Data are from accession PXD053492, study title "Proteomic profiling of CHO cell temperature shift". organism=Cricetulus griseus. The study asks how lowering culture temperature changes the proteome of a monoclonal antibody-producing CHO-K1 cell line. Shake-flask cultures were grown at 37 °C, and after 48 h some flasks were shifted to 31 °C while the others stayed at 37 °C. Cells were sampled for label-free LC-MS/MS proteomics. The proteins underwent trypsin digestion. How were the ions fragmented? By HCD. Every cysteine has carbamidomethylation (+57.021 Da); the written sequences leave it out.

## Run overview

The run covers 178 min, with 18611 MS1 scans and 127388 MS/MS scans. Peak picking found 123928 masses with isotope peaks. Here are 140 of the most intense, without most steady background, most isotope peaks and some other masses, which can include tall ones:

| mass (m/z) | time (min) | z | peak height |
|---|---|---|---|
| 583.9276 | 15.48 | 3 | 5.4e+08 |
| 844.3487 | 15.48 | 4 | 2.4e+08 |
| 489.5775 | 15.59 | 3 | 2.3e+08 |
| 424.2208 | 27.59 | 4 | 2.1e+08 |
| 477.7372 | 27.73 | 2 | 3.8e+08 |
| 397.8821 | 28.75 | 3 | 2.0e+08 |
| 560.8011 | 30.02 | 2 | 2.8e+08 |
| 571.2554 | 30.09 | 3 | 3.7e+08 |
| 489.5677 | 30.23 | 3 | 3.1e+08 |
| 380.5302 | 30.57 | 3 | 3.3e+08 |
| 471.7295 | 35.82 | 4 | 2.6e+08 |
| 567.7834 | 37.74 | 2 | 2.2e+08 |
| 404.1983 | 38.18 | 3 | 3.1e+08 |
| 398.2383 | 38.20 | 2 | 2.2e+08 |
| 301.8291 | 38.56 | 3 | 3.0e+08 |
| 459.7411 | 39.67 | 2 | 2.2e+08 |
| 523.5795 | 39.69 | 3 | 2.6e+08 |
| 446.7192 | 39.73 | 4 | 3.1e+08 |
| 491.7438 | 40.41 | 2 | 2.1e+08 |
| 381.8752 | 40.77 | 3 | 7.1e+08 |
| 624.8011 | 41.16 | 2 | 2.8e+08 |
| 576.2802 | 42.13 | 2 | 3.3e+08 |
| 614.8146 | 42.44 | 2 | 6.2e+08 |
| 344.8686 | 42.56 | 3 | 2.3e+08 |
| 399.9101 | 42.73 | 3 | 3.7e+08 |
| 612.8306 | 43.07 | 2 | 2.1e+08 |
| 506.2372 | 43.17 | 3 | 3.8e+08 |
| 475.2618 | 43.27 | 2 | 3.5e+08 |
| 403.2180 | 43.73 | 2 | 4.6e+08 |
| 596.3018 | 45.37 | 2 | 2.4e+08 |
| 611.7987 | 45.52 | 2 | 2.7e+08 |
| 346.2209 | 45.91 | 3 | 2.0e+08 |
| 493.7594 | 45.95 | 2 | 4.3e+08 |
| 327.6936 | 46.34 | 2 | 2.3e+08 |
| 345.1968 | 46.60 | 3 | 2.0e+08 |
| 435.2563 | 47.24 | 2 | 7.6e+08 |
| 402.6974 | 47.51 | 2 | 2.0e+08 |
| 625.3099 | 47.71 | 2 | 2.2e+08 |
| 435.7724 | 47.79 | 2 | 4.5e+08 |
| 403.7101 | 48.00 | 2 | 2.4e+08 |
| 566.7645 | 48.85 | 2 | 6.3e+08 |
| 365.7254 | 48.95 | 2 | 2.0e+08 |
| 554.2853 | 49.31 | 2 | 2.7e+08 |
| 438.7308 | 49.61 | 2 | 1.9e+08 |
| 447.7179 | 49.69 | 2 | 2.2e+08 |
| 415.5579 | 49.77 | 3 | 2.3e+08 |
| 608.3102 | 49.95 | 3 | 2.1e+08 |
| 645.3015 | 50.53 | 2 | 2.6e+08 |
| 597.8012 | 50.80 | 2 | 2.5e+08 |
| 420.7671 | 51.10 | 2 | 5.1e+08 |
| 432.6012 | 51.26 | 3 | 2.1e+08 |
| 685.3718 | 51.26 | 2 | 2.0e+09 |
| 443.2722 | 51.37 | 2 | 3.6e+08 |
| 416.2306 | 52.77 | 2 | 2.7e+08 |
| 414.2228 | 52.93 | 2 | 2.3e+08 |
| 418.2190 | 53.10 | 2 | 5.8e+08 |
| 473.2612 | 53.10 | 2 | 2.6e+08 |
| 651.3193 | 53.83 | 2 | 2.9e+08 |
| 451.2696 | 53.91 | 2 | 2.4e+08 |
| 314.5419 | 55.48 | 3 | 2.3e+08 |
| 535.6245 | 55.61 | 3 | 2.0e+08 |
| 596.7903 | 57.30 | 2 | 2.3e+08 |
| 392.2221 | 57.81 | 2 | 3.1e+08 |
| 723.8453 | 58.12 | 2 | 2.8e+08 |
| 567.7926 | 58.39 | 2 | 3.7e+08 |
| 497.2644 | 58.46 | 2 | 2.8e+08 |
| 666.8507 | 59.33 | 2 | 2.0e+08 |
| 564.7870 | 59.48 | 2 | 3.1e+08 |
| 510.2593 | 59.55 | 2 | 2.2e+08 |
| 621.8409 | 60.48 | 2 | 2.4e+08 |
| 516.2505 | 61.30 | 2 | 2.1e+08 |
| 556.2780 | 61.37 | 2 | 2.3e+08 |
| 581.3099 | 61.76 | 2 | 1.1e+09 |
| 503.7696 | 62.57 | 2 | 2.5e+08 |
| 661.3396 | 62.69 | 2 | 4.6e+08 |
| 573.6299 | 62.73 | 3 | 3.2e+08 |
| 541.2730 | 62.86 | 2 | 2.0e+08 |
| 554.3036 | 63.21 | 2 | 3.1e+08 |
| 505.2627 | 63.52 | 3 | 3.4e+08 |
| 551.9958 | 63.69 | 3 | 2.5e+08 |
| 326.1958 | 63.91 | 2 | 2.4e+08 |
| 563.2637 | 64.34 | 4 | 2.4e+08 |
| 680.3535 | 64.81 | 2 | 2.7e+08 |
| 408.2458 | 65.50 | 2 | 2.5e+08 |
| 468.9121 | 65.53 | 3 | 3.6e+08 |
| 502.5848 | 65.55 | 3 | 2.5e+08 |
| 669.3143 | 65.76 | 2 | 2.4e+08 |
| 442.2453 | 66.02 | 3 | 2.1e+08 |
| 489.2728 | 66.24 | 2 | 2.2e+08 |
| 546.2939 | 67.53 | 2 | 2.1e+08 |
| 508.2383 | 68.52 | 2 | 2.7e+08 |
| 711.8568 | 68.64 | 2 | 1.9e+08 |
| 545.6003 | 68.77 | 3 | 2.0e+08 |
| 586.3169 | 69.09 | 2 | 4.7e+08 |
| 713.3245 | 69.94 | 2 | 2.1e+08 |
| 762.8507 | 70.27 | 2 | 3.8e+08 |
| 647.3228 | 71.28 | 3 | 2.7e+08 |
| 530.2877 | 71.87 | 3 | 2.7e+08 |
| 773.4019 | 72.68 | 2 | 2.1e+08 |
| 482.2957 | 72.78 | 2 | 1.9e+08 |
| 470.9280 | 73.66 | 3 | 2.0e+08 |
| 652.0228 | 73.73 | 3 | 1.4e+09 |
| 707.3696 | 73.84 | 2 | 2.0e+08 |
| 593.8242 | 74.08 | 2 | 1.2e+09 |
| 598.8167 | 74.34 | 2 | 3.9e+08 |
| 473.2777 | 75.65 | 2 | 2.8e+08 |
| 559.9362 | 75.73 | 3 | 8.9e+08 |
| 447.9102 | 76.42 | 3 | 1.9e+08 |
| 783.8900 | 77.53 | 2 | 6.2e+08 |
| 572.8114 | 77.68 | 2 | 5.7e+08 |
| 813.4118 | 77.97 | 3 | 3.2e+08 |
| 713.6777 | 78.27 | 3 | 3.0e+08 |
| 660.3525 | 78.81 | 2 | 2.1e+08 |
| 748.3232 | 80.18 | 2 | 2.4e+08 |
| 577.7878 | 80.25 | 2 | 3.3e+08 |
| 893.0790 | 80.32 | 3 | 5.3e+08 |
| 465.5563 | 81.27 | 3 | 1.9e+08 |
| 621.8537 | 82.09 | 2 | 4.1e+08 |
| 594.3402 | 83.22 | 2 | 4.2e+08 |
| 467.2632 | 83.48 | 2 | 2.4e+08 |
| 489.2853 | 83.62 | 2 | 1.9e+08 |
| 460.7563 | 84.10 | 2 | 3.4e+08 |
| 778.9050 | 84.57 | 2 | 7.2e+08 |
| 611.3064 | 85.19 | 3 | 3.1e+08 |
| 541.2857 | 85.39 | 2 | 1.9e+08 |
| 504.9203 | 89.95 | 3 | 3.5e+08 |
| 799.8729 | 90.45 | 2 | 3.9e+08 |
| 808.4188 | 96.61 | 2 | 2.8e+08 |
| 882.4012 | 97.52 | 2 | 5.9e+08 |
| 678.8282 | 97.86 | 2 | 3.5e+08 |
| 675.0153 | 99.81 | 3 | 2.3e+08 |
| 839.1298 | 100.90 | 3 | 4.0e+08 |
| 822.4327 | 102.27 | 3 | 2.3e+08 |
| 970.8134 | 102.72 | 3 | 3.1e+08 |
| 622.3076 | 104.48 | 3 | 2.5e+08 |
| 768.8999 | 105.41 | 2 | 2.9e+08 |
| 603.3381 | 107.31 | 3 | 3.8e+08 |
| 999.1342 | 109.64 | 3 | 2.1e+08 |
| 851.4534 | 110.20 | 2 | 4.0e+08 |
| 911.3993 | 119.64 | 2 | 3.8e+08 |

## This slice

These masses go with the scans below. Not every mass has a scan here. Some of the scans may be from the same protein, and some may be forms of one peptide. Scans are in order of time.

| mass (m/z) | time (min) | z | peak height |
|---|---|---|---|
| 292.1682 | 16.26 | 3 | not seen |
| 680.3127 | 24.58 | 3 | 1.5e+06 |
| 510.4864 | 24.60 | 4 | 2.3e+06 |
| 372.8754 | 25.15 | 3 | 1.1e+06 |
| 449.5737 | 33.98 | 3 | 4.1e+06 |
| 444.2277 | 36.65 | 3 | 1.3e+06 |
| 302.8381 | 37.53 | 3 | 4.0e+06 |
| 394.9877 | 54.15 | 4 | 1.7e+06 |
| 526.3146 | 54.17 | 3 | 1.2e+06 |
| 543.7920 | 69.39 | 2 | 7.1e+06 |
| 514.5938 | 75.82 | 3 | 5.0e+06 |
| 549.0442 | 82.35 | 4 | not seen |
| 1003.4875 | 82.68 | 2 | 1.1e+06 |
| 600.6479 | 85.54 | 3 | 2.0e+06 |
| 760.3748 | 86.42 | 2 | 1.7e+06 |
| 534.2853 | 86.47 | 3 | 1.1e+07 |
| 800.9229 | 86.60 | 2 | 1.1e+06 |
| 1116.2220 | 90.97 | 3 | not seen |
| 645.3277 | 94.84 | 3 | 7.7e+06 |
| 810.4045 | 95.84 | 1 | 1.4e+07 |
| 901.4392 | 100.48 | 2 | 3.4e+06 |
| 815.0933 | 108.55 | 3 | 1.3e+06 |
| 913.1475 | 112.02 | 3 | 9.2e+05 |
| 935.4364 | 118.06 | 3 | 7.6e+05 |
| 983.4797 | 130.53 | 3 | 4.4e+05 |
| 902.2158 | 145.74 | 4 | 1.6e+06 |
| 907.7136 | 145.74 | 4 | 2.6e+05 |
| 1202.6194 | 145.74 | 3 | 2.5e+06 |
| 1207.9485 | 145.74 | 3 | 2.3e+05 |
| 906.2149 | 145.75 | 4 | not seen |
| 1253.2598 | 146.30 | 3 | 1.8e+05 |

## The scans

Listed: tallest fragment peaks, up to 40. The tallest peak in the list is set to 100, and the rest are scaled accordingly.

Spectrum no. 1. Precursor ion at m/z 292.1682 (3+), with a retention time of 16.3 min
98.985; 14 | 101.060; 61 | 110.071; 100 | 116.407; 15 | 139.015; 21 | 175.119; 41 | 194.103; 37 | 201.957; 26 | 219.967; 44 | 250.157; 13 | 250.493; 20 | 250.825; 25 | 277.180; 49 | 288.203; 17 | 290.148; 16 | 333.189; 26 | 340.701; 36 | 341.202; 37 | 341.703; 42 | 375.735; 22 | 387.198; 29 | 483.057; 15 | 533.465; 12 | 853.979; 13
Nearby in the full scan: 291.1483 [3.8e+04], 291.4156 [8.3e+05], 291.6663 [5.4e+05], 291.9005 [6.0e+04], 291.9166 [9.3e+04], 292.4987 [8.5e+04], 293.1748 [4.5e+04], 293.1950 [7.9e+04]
Candidate peptides: unidentified

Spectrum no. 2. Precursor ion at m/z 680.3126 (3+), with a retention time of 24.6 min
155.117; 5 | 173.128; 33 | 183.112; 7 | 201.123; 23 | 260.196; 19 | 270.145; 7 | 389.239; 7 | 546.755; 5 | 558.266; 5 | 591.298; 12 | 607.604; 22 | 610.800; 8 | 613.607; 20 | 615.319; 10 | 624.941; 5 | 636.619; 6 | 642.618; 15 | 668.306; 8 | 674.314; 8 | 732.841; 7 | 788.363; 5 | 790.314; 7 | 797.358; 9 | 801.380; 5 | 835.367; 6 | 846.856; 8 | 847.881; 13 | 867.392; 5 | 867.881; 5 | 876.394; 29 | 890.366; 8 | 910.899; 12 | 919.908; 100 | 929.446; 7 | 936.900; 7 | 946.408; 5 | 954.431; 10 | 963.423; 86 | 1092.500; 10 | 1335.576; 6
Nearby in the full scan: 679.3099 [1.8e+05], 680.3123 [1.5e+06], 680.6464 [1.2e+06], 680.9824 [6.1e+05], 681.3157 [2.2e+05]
Candidate peptides:
- LSSGTEEDKKEEDSDEIK (99%)
From: Cysteine and histidine-rich domain-containing protein 1 (Chordc1, G3I8H9)
Annotation:
a2 173.128
b2-H2O 183.112
b2 201.123
y2 260.196
b3-H2O 270.145
y3 389.239
y9^2+ 546.755
y5 591.298
y10^2+ 610.800
y16^3+ 613.607
y17^3+ 642.618
parent-H2O^3+ 674.314
y12^2+ 732.841
y13^2+ 797.358
y7 835.367
y14^2+ 847.881
y15-H2O^2+ 867.392
y15-NH3^2+ 867.881
y15^2+ 876.394
b16^2+ 890.366
y16-H2O^2+ 910.899
y16^2+ 919.908
y8-H2O 946.408
y17^2+ 963.423
y9 1092.500

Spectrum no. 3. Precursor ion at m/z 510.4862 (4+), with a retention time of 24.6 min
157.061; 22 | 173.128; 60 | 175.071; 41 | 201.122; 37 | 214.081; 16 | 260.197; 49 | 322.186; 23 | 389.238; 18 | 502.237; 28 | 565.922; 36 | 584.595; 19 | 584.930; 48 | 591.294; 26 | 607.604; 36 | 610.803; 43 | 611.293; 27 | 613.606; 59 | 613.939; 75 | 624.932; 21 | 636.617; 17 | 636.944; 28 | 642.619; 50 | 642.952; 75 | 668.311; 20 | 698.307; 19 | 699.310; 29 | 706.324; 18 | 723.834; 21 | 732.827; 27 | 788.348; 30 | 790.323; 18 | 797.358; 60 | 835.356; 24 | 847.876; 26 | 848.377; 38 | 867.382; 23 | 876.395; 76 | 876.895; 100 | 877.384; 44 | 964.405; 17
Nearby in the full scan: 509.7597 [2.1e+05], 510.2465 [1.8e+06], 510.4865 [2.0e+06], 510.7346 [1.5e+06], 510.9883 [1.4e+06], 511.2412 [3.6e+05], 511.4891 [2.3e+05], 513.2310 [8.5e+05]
The same neutral mass as scan 2, in a different charge state and at about the same time. Shared peaks include that scan's y7, y10^2+, y12^2+, y13^2+, y14^2+, y15^2+, y16^3+ and y17^3+.
Candidate peptides:
- LSSGTEEDKKEEDSDEIK (99%)
From: Cysteine and histidine-rich domain-containing protein 1 (Chordc1, G3I8H9)
Annotation:
int(SS-H2O) 157.061
a2 173.128
int(SS) 175.071
b2 201.122
y2 260.197
y3 389.238
y15^3+ 584.595
y5 591.294
y10^2+ 610.803
y16^3+ 613.606
y16^3+ 13C 613.939
y17^3+ 642.619
y17^3+ 13C 642.952
y11^2+ 668.311
y6 706.324
y12-H2O^2+ 723.834
y12^2+ 732.827
y13-H2O^2+ 788.348
y13^2+ 797.358
y7 835.356
y14^2+ 847.876
y14^2+ 13C 848.377
y15-H2O^2+ 867.382
y15^2+ 876.395
y15^2+ 13C 876.895
y8 964.405

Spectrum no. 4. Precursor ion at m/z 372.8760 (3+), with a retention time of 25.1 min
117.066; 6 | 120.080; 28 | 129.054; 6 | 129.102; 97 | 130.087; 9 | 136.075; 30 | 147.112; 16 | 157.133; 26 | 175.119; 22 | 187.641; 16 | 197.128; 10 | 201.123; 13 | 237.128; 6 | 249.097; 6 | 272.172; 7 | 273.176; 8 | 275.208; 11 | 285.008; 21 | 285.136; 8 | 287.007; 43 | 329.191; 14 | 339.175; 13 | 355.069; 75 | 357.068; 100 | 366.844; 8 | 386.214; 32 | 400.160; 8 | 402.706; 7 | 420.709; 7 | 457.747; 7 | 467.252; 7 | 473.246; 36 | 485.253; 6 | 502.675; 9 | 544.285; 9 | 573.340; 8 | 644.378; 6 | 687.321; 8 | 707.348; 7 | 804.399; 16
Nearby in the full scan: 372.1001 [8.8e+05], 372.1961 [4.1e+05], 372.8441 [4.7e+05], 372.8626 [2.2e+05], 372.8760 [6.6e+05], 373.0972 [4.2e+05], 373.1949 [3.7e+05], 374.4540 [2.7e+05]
Candidate peptides:
- ALKPYASGGPR (99%)
From: SUMO-activating enzyme subunit 2 (I79_014638, G3HUM5)
Annotation:
immonium Y 136.075
a2 157.133
y1 175.119
b4-NH3^2+ 197.128
y5^2+ 237.128
y2 272.172
y3 329.191
y4 386.214
y8^2+ 402.706
y9-H2O^2+ 457.747
y5 473.246
y6 544.285
b5 573.340
b6 644.378
y7 707.348
y8 804.399

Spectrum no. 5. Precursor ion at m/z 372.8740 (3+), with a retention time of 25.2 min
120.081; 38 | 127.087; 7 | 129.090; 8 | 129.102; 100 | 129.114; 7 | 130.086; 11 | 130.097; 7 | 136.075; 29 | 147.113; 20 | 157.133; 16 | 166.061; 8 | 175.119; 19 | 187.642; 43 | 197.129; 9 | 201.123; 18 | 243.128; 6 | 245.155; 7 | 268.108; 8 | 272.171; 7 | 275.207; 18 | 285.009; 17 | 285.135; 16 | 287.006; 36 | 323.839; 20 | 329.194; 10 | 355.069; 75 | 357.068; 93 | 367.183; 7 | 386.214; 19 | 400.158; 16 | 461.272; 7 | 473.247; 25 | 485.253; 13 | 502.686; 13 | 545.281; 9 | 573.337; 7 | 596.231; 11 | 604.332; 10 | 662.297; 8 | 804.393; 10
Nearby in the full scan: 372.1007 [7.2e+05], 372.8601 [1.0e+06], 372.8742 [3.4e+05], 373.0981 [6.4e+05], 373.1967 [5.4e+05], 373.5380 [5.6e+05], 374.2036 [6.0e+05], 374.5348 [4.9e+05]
The same precursor as scan 4 and at about the same time. The peaks in common include scan 4's b5, y1, y2, y3, y4, y5 and y8.
Candidate peptides:
- ALKPYASGGPR (99%)
From: SUMO-activating enzyme subunit 2 (I79_014638, G3HUM5)
Annotation:
immonium R 129.114
immonium Y 136.075
a2 157.133
y1 175.119
b4-NH3^2+ 197.129
y2 272.171
y3 329.194
y4 386.214
y5 473.247
b5 573.337
y8 804.393

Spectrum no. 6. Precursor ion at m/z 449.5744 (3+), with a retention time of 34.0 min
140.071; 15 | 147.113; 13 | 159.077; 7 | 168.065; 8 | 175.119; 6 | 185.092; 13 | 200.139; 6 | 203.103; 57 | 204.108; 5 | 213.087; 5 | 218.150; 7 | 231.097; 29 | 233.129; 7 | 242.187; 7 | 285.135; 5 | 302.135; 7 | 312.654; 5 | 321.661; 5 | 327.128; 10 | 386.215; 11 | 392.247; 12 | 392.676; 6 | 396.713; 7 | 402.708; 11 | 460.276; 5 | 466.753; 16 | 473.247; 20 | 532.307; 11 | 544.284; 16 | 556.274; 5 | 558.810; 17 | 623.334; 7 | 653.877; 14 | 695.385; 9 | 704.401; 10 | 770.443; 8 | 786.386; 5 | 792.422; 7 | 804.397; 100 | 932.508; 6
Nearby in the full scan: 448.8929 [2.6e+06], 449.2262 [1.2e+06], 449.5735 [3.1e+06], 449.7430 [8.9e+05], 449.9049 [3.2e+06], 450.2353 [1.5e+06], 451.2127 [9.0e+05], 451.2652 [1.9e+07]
Relative to scan 4, this peptide measures about 230.10 Da heavier. The peaks in common include scan 4's y1, y4, y5, y6, y8 and y8^2+.
Candidate peptides:
- TEALKPYASGGPR (99%)
From: SUMO-activating enzyme subunit 2 (I79_014638, G3HUM5)
Annotation:
int(AS) 159.077
y1 175.119
a2 203.103
a2 13C 204.108
b2-H2O 213.087
b2 231.097
int(LK) 242.187
b3 302.135
y4 386.215
y8^2+ 402.708
y9^2+ 466.753
y5 473.247
y6 544.284
y11^2+ 558.810
y12^2+ 623.334
y8-H2O 786.386
y8 804.397
y9 932.508

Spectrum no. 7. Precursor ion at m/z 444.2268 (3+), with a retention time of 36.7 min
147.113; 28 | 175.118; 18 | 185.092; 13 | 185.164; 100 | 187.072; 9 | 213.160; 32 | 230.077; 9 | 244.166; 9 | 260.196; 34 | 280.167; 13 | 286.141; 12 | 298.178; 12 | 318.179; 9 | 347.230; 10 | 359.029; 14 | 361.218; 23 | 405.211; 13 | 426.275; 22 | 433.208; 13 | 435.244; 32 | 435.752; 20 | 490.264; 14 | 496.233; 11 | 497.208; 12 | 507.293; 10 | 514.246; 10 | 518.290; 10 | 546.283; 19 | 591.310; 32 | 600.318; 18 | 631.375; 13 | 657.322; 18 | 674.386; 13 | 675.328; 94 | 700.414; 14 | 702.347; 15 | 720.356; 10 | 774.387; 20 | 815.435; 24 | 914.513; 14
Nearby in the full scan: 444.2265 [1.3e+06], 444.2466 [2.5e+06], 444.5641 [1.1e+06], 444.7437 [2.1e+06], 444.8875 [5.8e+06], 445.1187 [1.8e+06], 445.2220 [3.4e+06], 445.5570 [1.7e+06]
Candidate peptides:
- MGEVVDNSVRPK (90%)
From: Anoctamin (Ano6, A0A8C2QCZ7)
Annotation:
y1 147.113
y2 244.166
y9^2+ 507.293
y11-H2O^2+ 591.310
y11^2+ 600.318
y6 700.414
y7 815.435
y8 914.513

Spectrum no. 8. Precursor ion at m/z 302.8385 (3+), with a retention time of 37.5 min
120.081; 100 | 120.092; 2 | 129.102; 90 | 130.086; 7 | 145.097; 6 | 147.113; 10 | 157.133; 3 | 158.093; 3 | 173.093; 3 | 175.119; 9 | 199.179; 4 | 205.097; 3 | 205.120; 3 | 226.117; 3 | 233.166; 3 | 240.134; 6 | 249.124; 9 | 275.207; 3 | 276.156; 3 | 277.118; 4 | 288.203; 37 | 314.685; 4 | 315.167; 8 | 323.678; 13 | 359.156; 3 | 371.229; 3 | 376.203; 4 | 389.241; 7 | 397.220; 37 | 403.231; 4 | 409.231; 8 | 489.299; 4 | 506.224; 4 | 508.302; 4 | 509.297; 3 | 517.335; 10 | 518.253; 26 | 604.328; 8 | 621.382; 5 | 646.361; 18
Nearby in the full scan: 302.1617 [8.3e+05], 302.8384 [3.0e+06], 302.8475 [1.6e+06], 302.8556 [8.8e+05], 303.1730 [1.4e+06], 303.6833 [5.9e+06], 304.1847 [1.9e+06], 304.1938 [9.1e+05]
Candidate peptides:
- LFKDDIR (99%)
From: SUMO-activating enzyme subunit 2 (I79_014638, G3HUM5)
Annotation:
immonium F 120.081
y1-NH3 158.093
y1 175.119
a2 233.166
y2 288.203
y5-NH3^2+ 315.167
y5^2+ 323.678
int(KDD) 359.156
y6^2+ 397.220
y3 403.231
int(FKDD) 506.224
y4 518.253
y5 646.361

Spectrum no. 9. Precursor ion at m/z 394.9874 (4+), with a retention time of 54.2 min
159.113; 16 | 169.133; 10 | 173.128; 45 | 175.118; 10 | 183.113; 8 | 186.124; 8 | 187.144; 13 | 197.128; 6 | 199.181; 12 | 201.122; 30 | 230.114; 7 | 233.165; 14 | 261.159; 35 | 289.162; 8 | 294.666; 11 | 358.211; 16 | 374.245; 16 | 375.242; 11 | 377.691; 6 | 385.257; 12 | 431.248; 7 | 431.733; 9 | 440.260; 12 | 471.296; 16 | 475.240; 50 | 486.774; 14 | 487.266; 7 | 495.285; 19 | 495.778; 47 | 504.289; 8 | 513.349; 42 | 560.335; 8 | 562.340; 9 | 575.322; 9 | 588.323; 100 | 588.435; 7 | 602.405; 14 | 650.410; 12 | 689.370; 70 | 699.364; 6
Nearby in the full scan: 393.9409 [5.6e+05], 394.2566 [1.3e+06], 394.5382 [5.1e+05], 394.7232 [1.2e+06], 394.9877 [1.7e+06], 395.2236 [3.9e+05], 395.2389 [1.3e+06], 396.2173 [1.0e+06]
Candidate peptides:
- FLIPVQTQHPIRK (99%)
From: SUMO-activating enzyme subunit 2 (I79_014638, G3HUM5)
Annotation:
a2 233.165
b2 261.159
b3 374.245
y7^2+ 440.260
b4 471.296
y8-H2O^2+ 495.285
y8-NH3^2+ 495.778
y8^2+ 504.289
y4 513.349
y5 650.410

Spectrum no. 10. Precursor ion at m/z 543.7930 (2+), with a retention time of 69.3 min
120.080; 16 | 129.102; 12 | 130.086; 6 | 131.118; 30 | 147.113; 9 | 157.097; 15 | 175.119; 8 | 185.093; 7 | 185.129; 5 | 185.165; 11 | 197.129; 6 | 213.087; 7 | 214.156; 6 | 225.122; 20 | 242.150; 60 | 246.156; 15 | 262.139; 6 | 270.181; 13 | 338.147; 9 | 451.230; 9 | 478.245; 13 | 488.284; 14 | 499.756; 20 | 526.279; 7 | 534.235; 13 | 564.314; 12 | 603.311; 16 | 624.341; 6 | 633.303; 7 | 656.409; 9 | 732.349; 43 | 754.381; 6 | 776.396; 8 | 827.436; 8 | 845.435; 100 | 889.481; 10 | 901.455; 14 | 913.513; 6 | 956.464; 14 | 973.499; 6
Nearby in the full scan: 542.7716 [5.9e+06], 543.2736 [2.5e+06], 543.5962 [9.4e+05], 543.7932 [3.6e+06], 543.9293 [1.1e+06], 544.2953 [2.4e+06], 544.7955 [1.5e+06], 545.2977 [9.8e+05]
Candidate peptides:
- LQIEDLEAR (99%)
From: NADH dehydrogenase [ubiquinone] 1 alpha subcomplex subunit 13 (Ndufa13, A0A9J7JCA1)
Annotation:
y1 175.119
a2 214.156
b2-NH3 225.122
b2 242.150
y2 246.156
y8-H2O^2+ 478.245
y4 488.284
y5 603.311
y6 732.349
y7-H2O 827.436
y7 845.435
y8-NH3 956.464
y8 973.499

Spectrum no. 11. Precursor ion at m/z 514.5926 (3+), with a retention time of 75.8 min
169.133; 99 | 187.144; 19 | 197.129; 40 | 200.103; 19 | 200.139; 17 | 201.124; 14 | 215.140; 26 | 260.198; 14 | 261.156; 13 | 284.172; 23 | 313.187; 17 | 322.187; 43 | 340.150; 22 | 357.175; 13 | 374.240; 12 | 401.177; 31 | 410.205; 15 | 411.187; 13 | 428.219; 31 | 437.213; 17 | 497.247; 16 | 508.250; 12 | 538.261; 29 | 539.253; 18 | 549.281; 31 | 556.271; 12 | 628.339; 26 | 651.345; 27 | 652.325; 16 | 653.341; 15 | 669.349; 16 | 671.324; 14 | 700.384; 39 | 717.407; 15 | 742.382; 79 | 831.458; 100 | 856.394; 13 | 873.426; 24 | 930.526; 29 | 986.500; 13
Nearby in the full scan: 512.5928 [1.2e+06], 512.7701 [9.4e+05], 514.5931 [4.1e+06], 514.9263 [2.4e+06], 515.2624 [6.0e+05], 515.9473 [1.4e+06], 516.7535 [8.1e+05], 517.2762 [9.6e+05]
Candidate peptides:
- QDLAQLMNLSGSHK (99%)
From: COP9 signalosome complex subunit 4 (Cops4, G3IA32)
Annotation:
int(AQ) 200.103
int(LS) 201.124
y2 284.172
int(LAQ) 313.187
b3-NH3 340.150
b3 357.175
b4-H2O 410.205
b4-NH3 411.187
b4 428.219
y8^2+ 437.213
y5-H2O 497.247
b5-H2O 538.261
b5-NH3 539.253
y10-NH3^2+ 549.281
b5 556.271
y6 628.339
b6-H2O 651.345
b6-NH3 652.325
b6 669.349
y7 742.382
y8-NH3 856.394
y8 873.426
y9 986.500

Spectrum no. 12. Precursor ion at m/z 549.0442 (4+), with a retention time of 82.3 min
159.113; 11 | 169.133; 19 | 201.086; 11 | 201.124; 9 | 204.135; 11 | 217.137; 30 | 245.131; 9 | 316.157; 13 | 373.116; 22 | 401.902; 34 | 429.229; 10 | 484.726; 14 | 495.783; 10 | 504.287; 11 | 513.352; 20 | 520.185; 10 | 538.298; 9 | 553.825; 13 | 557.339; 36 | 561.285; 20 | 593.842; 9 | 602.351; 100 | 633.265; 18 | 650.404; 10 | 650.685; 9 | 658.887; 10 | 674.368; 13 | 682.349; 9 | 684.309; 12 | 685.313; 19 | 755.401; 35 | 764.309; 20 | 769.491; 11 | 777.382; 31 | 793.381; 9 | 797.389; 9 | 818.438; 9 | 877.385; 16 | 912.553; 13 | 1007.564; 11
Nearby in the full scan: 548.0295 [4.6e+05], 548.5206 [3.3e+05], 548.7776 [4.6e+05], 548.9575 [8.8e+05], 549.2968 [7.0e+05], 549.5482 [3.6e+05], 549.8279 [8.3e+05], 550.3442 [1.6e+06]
Against scan 9, this peptide measures about 616.23 Da heavier. The peaks in common include scan 9's y4, y5 and y8^2+. Moved by the same mass: scan 9's b2 to 877.385 (b7 here).
Candidate peptides:
- MIPCDFLIPVQTQHPIRK (90%)
From: SUMO-activating enzyme subunit 2 (I79_014638, G3HUM5)
Annotation:
a2 217.137
b2 245.131
int(PCD) 373.116
y10^3+ 401.902
y8-NH3^2+ 495.783
y8^2+ 504.287
y4 513.352
int(PCDF) 520.185
y9^2+ 553.825
y10-NH3^2+ 593.842
y10^2+ 602.351
int(PCDFL) 633.265
y5 650.404
y11^2+ 658.887
b6 764.309
b7 877.385
y8 1007.564

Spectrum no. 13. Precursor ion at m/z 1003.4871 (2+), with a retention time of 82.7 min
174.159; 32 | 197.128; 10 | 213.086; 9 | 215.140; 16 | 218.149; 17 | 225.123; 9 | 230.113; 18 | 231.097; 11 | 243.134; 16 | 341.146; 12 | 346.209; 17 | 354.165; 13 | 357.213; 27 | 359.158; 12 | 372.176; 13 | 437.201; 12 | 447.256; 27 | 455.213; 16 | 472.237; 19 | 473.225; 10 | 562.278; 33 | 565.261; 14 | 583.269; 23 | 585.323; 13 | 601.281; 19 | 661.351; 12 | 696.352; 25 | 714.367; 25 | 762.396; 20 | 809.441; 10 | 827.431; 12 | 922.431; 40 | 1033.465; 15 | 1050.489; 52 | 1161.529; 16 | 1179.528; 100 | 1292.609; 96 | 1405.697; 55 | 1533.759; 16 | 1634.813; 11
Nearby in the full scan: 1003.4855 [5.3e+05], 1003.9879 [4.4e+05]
Candidate peptides:
- ELETQLLEQCTVDTGAAK (99%)
From: Actin-related protein 10 (Actr10, A0A8C2MVT3)
Annotation:
int(ET-H2O) 213.086
a2 215.140
y2 218.149
b2-H2O 225.123
int(TQ) 230.113
int(ET) 231.097
b2 243.134
int(ETQ-H2O) 341.146
y4 346.209
b3-H2O 354.165
int(ETQ) 359.158
b3 372.176
y5 447.256
b4-H2O 455.213
int(LETQ) 472.237
b4 473.225
y6 562.278
b5-H2O 583.269
b5 601.281
y7 661.351
b6-H2O 696.352
b6 714.367
y8 762.396
b7-H2O 809.441
y9 922.431
y10-NH3 1033.465
y10 1050.489
y11-H2O 1161.529
y11 1179.528
y12 1292.609
y13 1405.697
y14 1533.759
y15 1634.813

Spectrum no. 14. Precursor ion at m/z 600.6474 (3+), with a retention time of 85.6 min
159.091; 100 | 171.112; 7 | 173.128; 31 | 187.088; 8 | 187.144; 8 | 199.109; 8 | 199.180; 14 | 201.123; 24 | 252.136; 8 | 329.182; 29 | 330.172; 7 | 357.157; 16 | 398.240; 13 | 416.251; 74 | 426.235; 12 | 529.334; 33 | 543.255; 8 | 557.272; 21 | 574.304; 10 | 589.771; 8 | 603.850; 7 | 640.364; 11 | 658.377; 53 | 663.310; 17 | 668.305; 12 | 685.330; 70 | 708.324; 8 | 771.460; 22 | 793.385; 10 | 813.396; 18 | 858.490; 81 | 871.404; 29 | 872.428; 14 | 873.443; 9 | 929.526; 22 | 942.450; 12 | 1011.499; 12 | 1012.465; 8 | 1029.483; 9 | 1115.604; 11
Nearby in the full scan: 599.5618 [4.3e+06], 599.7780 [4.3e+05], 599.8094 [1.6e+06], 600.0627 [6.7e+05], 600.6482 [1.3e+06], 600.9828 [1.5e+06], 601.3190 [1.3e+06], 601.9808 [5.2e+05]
Candidate peptides:
- KAEPMQWASLELPTAK (99%)
From: Cysteine and histidine-rich domain-containing protein 1 (Chordc1, G3I8H9)
Annotation:
immonium W 159.091
int(PT-CO) 171.112
int(PT) 199.109
y2-NH3 201.123
b3 329.182
int(PMQ) 357.157
y4-H2O 398.240
y4 416.251
b4 426.235
y5 529.334
b5 557.272
y6-H2O 640.364
y6 658.377
b6-NH3 668.305
b6 685.330
y7 771.460
y8 858.490
b7 871.404
y9 929.526
b8 942.450
b9-NH3 1012.465
b9 1029.483
y10 1115.604

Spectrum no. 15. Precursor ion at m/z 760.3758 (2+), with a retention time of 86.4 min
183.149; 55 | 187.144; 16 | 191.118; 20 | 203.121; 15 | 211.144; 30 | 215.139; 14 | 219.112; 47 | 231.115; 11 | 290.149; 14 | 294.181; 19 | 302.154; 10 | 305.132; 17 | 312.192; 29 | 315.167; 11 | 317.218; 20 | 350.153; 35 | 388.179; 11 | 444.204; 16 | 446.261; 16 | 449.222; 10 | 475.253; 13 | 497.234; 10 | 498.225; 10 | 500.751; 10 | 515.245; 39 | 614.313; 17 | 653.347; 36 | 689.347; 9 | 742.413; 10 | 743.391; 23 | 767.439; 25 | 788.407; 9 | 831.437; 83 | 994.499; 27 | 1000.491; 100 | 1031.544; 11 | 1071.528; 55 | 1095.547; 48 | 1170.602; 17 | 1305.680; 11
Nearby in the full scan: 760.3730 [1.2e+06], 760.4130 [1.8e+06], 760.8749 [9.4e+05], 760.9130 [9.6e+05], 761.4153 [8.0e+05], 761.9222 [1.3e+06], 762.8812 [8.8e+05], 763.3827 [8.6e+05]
Candidate peptides:
- FAMVAPDVQIEDGK (90%)
From: SUMO-activating enzyme subunit 2 (I79_014638, G3HUM5)
Annotation:
a2 191.118
b2 219.112
int(AMV) 302.154
b3 350.153
b4 449.222
y9^2+ 500.751
y6 689.347
y7 788.407
y9 1000.491
y10 1071.528
y11 1170.602

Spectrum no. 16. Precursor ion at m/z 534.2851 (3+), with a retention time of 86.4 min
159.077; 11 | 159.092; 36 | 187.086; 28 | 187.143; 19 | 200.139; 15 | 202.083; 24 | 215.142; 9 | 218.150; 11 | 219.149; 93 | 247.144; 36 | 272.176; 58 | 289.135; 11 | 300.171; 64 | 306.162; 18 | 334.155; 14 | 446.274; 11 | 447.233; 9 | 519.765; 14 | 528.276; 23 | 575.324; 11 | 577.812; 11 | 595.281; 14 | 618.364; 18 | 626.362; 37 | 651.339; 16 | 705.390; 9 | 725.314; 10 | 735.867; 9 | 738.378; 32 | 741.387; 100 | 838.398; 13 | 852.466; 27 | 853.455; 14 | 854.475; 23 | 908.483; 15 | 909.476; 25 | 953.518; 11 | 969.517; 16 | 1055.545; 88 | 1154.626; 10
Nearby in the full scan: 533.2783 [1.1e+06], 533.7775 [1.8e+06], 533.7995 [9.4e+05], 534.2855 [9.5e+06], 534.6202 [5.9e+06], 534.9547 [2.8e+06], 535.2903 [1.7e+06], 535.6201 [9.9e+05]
Candidate peptides:
- IWFVSNIDGTHIAK (99%)
From: SUMO-activating enzyme subunit 2 (I79_014638, G3HUM5)
Annotation:
int(GT) 159.077
immonium W 159.092
y2-H2O 200.139
int(SN) 202.083
y2 218.150
int(FV-CO) 219.149
int(FV) 247.144
a2 272.176
b2 300.171
int(WF-CO) 306.162
int(WF) 334.155
b3 447.233
y10-NH3^2+ 519.765
y10^2+ 528.276
y11^2+ 577.812
y6 626.362
y12^2+ 651.339
y13-NH3^2+ 735.867
y7 741.387
y8 854.475
y10 1055.545
y11 1154.626

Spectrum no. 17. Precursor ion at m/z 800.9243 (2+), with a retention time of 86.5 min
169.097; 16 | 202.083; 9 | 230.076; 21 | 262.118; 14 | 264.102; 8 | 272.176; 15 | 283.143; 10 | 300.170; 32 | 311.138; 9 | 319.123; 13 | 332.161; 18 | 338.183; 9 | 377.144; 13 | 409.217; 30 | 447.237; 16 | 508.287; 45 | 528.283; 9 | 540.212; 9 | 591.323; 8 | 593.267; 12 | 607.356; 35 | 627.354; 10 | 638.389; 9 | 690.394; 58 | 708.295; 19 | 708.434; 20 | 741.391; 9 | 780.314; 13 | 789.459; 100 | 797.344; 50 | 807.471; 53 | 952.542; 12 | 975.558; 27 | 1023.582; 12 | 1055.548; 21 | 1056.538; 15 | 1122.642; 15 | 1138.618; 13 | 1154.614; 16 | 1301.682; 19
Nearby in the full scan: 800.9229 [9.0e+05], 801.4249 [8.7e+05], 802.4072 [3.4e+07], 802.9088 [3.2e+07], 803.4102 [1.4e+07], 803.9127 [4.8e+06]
Same neutral mass as scan 16, in a different charge state and at about the same time. The peaks in common include that scan's b2, b3, y7, y10, y10^2+ and y11.
Candidate peptides:
- IWFVSNIDGTHIAK (90%)
From: SUMO-activating enzyme subunit 2 (I79_014638, G3HUM5)
Annotation:
a2 272.176
b2 300.170
b3 447.237
y10^2+ 528.283
y7 741.391
y10 1055.548
y11 1154.614
y12 1301.682

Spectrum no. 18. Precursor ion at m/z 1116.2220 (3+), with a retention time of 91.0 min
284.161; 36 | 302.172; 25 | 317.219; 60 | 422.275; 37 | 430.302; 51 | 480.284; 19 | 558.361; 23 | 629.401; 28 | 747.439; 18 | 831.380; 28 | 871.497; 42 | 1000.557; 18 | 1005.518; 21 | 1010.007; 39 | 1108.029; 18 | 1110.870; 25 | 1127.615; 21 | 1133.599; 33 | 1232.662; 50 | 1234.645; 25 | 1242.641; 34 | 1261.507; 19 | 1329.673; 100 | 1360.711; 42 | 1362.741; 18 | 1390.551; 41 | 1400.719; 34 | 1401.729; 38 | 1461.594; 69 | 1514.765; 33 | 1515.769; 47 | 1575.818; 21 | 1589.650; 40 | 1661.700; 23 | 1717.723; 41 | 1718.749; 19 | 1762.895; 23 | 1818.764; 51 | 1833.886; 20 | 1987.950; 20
Candidate peptides:
- KPPVPLDWAEVQSQGEANASDQQNQAQLGLK (99%)
From: SUMO-activating enzyme subunit 2 (I79_014638, G3HUM5)
Annotation:
y3 317.219
b4 422.275
y4 430.302
y5 558.361
y6 629.401
b7 747.439
y8 871.497
y10 1127.615
b10 1133.599
b11 1232.662
y11 1242.641
y12 1329.673
b12 1360.711
y13 1400.719
y13 13C 1401.729
y14 1514.765
y14 13C 1515.769
b14 1575.818

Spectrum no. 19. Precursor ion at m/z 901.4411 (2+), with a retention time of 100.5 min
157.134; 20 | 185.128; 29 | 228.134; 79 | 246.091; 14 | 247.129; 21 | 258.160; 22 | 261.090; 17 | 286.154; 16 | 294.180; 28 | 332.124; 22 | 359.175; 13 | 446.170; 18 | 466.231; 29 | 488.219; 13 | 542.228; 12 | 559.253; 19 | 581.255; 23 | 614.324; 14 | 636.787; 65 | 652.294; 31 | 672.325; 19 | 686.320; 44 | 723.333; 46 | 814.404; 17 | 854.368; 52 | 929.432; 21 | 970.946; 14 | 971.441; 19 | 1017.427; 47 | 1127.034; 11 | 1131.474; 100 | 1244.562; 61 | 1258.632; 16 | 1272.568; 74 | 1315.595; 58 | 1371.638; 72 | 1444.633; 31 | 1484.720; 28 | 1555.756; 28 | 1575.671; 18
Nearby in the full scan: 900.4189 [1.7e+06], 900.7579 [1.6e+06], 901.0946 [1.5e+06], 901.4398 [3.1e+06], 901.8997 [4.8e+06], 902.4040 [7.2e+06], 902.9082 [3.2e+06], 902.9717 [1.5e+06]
Candidate peptides:
- SRLEQAEDLDDVIALD (90%)
From: SUMO-activating enzyme subunit 2 (I79_014638, G3HUM5)
Annotation:
y2 247.129
b5 614.324
b11^2+ 636.787
b12^2+ 686.320
b7 814.404
b8 929.432
b11 1272.568
b12 1371.638
b13 1484.720
b14 1555.756
Looks chimeric with: LNMEAINYMAADGDFK/2 at m/z 901.90, with b2 228.134, y2 294.180, b3 359.175, y4 466.231, b4 488.219, b5 559.253, y5 581.255, y6 652.294, y7 723.333, y8 854.368, y9 1017.427, y10 1131.474, y11 1244.562, y12 1315.595, y13 1444.633, y14 1575.671

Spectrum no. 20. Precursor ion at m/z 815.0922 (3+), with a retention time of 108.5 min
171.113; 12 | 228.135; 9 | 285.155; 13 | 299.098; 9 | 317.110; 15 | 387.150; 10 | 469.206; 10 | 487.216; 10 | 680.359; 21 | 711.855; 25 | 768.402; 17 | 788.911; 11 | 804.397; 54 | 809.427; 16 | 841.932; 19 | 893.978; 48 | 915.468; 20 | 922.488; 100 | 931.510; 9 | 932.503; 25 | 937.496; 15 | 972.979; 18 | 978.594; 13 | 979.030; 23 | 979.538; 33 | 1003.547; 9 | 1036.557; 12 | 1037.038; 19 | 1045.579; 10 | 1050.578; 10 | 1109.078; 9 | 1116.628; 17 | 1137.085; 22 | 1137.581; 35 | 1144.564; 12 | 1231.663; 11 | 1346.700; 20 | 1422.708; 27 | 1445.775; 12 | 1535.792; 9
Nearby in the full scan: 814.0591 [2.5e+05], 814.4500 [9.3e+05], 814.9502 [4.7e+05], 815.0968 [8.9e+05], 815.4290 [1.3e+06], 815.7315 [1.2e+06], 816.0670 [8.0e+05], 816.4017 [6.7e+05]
Candidate peptides:
- GIGGSDLGPLMVTEALKPYASGGPR (99%)
From: SUMO-activating enzyme subunit 2 (I79_014638, G3HUM5)
Annotation:
b2 171.113
b3 228.135
b4 285.155
int(GGSD) 317.110
b6-H2O 469.206
b6 487.216
y15^2+ 788.911
y8 804.397
parent-NH3^3+ 809.427
y17^2+ 893.978
y9-NH3 915.468
y18^2+ 922.488
y9 932.503
y19^2+ 979.030
y19^2+ 13C 979.538
y20^2+ 1036.557
y10 1045.579
y11 1116.628
y23^2+ 1137.085
y23^2+ 13C 1137.581
y13 1346.700
y14 1445.775

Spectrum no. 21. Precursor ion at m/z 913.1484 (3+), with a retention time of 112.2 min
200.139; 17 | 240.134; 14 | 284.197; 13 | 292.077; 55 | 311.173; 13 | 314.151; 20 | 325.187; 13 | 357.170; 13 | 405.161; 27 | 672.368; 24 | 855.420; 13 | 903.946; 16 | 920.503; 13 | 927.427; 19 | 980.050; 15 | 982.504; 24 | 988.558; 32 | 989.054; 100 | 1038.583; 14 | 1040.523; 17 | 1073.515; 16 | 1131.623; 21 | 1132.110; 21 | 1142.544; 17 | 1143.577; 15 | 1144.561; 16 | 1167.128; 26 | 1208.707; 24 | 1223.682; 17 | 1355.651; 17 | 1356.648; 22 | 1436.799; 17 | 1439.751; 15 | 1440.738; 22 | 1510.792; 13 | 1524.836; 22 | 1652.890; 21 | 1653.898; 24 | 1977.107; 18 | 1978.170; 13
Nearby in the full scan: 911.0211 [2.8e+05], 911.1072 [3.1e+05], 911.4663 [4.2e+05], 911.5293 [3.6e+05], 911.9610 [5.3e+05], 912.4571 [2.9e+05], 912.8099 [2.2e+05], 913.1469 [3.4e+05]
Candidate peptides:
- MCLAADVPLIESGTAGYLGQ[Deamidated]VTTIKK (75%)
From: SUMO-activating enzyme subunit 2 (I79_014638, G3HUM5), if the peptide is right
Annotation:
b2 292.077
b3 405.161
y19-H2O^2+ 980.050
y19^2+ 989.054
y20^2+ 1038.583
y22^2+ 1131.623
y23^2+ 1167.128
y11 1208.707
y24^2+ 1223.682
y15 1524.836
y16 1653.898
y19 1977.107

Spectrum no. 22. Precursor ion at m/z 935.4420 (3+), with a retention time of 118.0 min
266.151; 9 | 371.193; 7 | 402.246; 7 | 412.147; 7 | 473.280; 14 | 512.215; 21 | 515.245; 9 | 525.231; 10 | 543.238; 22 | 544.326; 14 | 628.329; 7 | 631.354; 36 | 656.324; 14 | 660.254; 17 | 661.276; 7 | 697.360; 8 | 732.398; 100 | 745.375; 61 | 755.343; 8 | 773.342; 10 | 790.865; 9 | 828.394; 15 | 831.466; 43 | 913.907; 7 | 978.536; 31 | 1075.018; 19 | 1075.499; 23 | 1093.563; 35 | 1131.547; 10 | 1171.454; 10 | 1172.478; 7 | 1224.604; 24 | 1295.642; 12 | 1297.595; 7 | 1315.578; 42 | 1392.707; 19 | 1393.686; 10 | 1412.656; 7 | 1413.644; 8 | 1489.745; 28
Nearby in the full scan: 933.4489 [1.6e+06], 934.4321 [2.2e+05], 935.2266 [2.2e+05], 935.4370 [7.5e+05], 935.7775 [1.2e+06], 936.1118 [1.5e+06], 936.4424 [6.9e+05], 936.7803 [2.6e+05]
Candidate peptides:
- GDGAELIWDKDDPPAMDFVTSAANLR (99%)
From: SUMO-activating enzyme subunit 2 (I79_014638, G3HUM5)
Annotation:
int(PPA) 266.151
int(GAEL) 371.193
y3 402.246
b5-H2O 412.147
y4 473.280
int(PPAMD) 512.215
a6 515.245
b6-H2O 525.231
b6 543.238
y5 544.326
a7 628.329
y6 631.354
b7 656.324
y7 732.398
y14^2+ 745.375
b14^2+ 755.343
b15^2+ 790.865
y8 831.466
b17^2+ 913.907
y9 978.536
y19^2+ 1075.018
y10 1093.563
y20^2+ 1131.547
y11 1224.604
y12 1295.642
b12 1315.578
y13 1392.707
b13 1412.656
y14 1489.745

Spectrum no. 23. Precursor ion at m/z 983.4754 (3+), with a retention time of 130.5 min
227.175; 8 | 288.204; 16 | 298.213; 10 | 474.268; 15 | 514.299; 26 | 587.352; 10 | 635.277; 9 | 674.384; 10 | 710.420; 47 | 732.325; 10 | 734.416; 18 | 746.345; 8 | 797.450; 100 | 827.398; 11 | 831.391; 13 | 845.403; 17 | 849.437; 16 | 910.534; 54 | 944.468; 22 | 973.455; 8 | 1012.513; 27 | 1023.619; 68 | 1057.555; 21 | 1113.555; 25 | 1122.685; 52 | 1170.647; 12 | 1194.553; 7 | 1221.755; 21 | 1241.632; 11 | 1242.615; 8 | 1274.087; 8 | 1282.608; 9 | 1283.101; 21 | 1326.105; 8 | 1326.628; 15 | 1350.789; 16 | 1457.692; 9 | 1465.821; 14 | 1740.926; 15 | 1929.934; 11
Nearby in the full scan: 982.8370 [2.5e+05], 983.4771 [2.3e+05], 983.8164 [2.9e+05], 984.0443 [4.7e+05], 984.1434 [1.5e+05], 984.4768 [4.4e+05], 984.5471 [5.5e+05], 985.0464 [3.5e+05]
Candidate peptides:
- ALLSPDGVHEPFDLSEQTYDFLGEIR (90%)
From: Nephrocystin-1 (I79_003470, G3H022)
Annotation:
y2 288.204
b3 298.213
y4 474.268
y5 587.352
int(PDGVHE) 635.277
y6 734.416
b16-H2O^2+ 845.403
y7 849.437
y8 1012.513
y9 1113.555
y10 1241.632
y22-NH3^2+ 1274.087
y22^2+ 1282.608
y22^2+ 13C 1283.101
y23^2+ 1326.105
y12 1457.692
y16 1929.934

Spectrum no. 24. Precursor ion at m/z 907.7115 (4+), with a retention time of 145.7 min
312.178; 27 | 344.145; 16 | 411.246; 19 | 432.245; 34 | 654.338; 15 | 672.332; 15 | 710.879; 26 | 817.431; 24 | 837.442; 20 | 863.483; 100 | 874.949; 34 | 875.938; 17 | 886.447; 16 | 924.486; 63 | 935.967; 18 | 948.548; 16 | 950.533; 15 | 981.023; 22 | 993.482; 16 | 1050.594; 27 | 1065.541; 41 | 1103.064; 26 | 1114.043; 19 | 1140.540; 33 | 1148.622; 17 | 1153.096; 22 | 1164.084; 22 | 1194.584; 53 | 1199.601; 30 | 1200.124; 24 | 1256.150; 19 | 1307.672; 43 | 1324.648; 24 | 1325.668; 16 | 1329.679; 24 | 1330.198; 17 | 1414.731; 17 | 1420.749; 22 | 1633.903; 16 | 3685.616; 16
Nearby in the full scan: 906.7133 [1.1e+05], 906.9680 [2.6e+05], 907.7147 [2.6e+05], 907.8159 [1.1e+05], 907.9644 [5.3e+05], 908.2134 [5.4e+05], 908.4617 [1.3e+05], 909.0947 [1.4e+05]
Candidate peptides:
- ALLENMEGLFLAVDEIVDGGVILESDPQQVVHR with a sodium ion in place of a proton (+21.982 Da) (unlocalised) (90%)
From: Coatomer subunit zeta (Copz1, A0A8C2QH73)
Annotation:
y2 312.178
int(VDE) 344.145
y3 411.246
y7^2+ 432.245
y11^2+ 654.338
b6 672.332
y12^2+ 710.879
y15^2+ 817.431
y7 863.483
y16^2+ 874.949
y17^2+ 924.486
y18^2+ 981.023
b9 993.482
y9 1065.541
y20^2+ 1103.064
b10 1140.540
y10 1194.584
y11 1307.672
b12 1324.648
y12 1420.749

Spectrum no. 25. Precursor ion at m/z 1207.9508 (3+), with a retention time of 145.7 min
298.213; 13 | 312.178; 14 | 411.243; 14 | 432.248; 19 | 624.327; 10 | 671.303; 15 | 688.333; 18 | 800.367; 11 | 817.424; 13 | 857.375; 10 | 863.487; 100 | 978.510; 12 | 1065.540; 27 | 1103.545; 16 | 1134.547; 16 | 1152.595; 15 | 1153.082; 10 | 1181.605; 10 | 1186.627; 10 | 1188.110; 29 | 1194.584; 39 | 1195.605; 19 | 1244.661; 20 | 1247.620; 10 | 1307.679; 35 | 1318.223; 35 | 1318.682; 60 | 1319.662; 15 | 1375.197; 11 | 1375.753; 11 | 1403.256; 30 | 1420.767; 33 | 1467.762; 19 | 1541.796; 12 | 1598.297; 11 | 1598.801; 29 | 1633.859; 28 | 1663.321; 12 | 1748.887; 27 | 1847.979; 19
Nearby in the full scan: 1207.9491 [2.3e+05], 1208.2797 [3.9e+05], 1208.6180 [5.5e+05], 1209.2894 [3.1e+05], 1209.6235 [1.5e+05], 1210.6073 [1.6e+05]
Against scan 24, the neutral mass is about 5.99 Da lighter. The peaks in common include that scan's y3, y7, y7^2+, y9, y10, y11, y12 and y15^2+. Shifted by that mass: scan 24's b10 to 1134.547, b12 to 1318.682.
Candidate peptides:
- ALLENM[Oxidation]EGLFLAVDEIVDGGVILESDPQQVVHR (99%)
From: Coatomer subunit zeta (Copz1, A0A8C2QH73)
Annotation:
b3 298.213
y2 312.178
y3 411.243
y7^2+ 432.248
b6-NH3 671.303
b6 688.333
y15^2+ 817.424
b8-NH3 857.375
y7 863.487
y8 978.510
y9 1065.540
b10 1134.547
y21^2+ 1152.595
parent-CH4SO^3+ 1186.627
y22^2+ 1188.110
y10 1194.584
y23^2+ 1244.661
b11 1247.620
y11 1307.679
b12 1318.682
y26^2+ 1403.256
y12 1420.767
y27^2+ 1467.762
y29^2+ 1598.297
y29^2+ 13C 1598.801
y15 1633.859
y16 1748.887
y17 1847.979

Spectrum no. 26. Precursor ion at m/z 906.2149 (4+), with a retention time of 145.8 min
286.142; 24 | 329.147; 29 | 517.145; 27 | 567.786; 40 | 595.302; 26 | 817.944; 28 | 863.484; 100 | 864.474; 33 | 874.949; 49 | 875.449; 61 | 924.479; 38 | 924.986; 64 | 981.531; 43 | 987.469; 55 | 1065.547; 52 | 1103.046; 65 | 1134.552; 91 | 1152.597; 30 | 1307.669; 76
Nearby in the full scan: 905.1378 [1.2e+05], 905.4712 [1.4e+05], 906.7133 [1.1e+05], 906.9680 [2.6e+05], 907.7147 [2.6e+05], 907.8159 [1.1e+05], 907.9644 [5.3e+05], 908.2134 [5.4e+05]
The same neutral mass as scan 25, at another charge and at about the same time. The peaks in common include scan 25's b10, y7, y9, y11 and y21^2+.
Candidate peptides:
- ALLENM[Oxidation]EGLFLAVDEIVDGGVILESDPQQVVHR (90%)
From: Coatomer subunit zeta (Copz1, A0A8C2QH73)
Annotation:
int(AVD) 286.142
int(VDGG) 329.147
y7 863.484
y16^2+ 874.949
y16^2+ 13C 875.449
y17^2+ 924.479
y17^2+ 13C 924.986
b9 987.469
y9 1065.547
y20^2+ 1103.046
b10 1134.552
y21^2+ 1152.597
y11 1307.669

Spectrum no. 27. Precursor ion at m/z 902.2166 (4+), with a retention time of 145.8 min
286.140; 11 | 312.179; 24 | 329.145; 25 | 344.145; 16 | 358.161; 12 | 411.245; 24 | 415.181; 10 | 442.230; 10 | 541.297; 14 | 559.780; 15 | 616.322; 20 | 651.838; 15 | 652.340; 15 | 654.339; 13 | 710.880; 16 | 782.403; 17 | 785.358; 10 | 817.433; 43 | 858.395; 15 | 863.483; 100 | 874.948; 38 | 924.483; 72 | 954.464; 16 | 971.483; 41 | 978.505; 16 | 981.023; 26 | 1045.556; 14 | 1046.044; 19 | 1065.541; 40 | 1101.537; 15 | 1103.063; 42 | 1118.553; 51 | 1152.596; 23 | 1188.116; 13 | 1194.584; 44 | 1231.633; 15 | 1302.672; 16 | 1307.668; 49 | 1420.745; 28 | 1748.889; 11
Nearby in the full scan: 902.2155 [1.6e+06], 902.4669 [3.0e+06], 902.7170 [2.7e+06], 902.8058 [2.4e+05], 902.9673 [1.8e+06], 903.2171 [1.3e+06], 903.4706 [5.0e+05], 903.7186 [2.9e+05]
Compared with scan 26, the neutral mass is about 15.99 Da lighter. Shared peaks include scan 26's y7, y9, y11, y16^2+, y17^2+, y20^2+ and y21^2+. Moved by the same mass: scan 26's b9 to 971.483, b10 to 1118.553.
Candidate peptides:
- ALLENMEGLFLAVDEIVDGGVILESDPQQVVHR (99%)
From: Coatomer subunit zeta (Copz1, A0A8C2QH73)
Annotation:
int(AVD) 286.140
y2 312.179
int(VDGG) 329.145
int(VDE) 344.145
int(DEI) 358.161
y3 411.245
int(AVDE) 415.181
b5 541.297
y11^2+ 654.339
y12^2+ 710.880
y15^2+ 817.433
b8 858.395
y7 863.483
y16^2+ 874.948
y17^2+ 924.483
b9-NH3 954.464
b9 971.483
y8 978.505
y18^2+ 981.023
y9 1065.541
y20^2+ 1103.063
b10 1118.553
y21^2+ 1152.596
y22^2+ 1188.116
y10 1194.584
b11 1231.633
b12 1302.672
y11 1307.668
y12 1420.745
y16 1748.889

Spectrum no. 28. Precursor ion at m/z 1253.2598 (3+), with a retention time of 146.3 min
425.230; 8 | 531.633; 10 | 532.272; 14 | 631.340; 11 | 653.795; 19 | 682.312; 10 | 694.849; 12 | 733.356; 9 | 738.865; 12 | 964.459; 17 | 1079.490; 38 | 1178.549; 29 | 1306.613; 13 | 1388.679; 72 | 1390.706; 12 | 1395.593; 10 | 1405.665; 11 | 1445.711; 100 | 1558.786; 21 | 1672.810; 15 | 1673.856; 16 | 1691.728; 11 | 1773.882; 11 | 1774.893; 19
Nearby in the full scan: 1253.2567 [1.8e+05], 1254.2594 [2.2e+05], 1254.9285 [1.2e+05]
Candidate peptides: unassigned

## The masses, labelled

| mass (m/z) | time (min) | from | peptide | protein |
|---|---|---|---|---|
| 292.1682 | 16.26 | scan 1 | no label | - |
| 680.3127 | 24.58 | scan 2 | LSSGTEEDKKEEDSDEIK | Chordc1 |
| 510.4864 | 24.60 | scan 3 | LSSGTEEDKKEEDSDEIK | Chordc1 |
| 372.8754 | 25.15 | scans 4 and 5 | ALKPYASGGPR | SUMO-activating enzyme subunit 2 (G3HUM5) |
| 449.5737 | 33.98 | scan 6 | TEALKPYASGGPR | SUMO-activating enzyme subunit 2 (G3HUM5) |
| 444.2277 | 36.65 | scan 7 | MGEVVDNSVRPK | Ano6 |
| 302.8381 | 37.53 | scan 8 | LFKDDIR | SUMO-activating enzyme subunit 2 (G3HUM5) |
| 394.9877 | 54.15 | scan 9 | FLIPVQTQHPIRK | SUMO-activating enzyme subunit 2 (G3HUM5) |
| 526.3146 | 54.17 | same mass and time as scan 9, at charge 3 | FLIPVQTQHPIRK | SUMO-activating enzyme subunit 2 (G3HUM5) |
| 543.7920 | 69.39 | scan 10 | LQIEDLEAR | Ndufa13 |
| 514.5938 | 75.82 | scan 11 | QDLAQLMNLSGSHK | Cops4 |
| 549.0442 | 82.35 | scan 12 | MIPCDFLIPVQTQHPIRK | SUMO-activating enzyme subunit 2 (G3HUM5) |
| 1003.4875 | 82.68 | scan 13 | ELETQLLEQCTVDTGAAK | Actr10 |
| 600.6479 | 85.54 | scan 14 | KAEPMQWASLELPTAK | Chordc1 |
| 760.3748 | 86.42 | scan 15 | FAMVAPDVQIEDGK | SUMO-activating enzyme subunit 2 (G3HUM5) |
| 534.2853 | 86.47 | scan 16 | IWFVSNIDGTHIAK | SUMO-activating enzyme subunit 2 (G3HUM5) |
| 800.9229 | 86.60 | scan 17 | IWFVSNIDGTHIAK | SUMO-activating enzyme subunit 2 (G3HUM5) |
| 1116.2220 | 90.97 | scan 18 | KPPVPLDWAEVQSQGEANASDQQNQAQLGLK | SUMO-activating enzyme subunit 2 (G3HUM5) |
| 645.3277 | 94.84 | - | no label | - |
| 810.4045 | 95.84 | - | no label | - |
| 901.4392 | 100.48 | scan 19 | SRLEQAEDLDDVIALD | SUMO-activating enzyme subunit 2 (G3HUM5) |
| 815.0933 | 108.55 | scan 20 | GIGGSDLGPLMVTEALKPYASGGPR | SUMO-activating enzyme subunit 2 (G3HUM5) |
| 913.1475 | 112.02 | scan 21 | MCLAADVPLIESGTAGYLGQ[Deamidated]VTTIKK (uncertain) | SUMO-activating enzyme subunit 2 (G3HUM5), if the peptide is right |
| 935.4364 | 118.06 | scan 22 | GDGAELIWDKDDPPAMDFVTSAANLR | SUMO-activating enzyme subunit 2 (G3HUM5) |
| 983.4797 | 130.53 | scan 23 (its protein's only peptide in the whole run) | ALLSPDGVHEPFDLSEQTYDFLGEIR | Nephrocystin-1 (G3H022) (rests on one peptide) |
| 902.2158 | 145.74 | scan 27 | ALLENMEGLFLAVDEIVDGGVILESDPQQVVHR | Copz1 |
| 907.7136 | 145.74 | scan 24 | ALLENMEGLFLAVDEIVDGGVILESDPQQVVHR with a sodium ion in place of a proton (+21.982 Da); the site is not settled | Copz1 |
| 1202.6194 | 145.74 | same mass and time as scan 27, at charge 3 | ALLENMEGLFLAVDEIVDGGVILESDPQQVVHR | Copz1 |
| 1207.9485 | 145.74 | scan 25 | ALLENM[Oxidation]EGLFLAVDEIVDGGVILESDPQQVVHR | Copz1 |
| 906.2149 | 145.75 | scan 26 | ALLENM[Oxidation]EGLFLAVDEIVDGGVILESDPQQVVHR | Copz1 |
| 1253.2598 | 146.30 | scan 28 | no label | - |

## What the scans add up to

- Scans 2, 3 and 14: 2 peptides of Cysteine and histidine-rich domain-containing protein 1 (Chordc1, G3I8H9). These scans cover residues 135-152 and 306-321 of its 332 residues.
- Scans 4, 5, 6, 8, 9, 12, 15, 16, 17, 18, 19, 20 and 22: 11 peptides of SUMO-activating enzyme subunit 2 (I79_014638, G3HUM5). These scans cover residues 71-109, 242-259, 504-510, 523-553, 582-607, 666-679 and 809-824 of its 824 residues. Scan 21 may belong here too.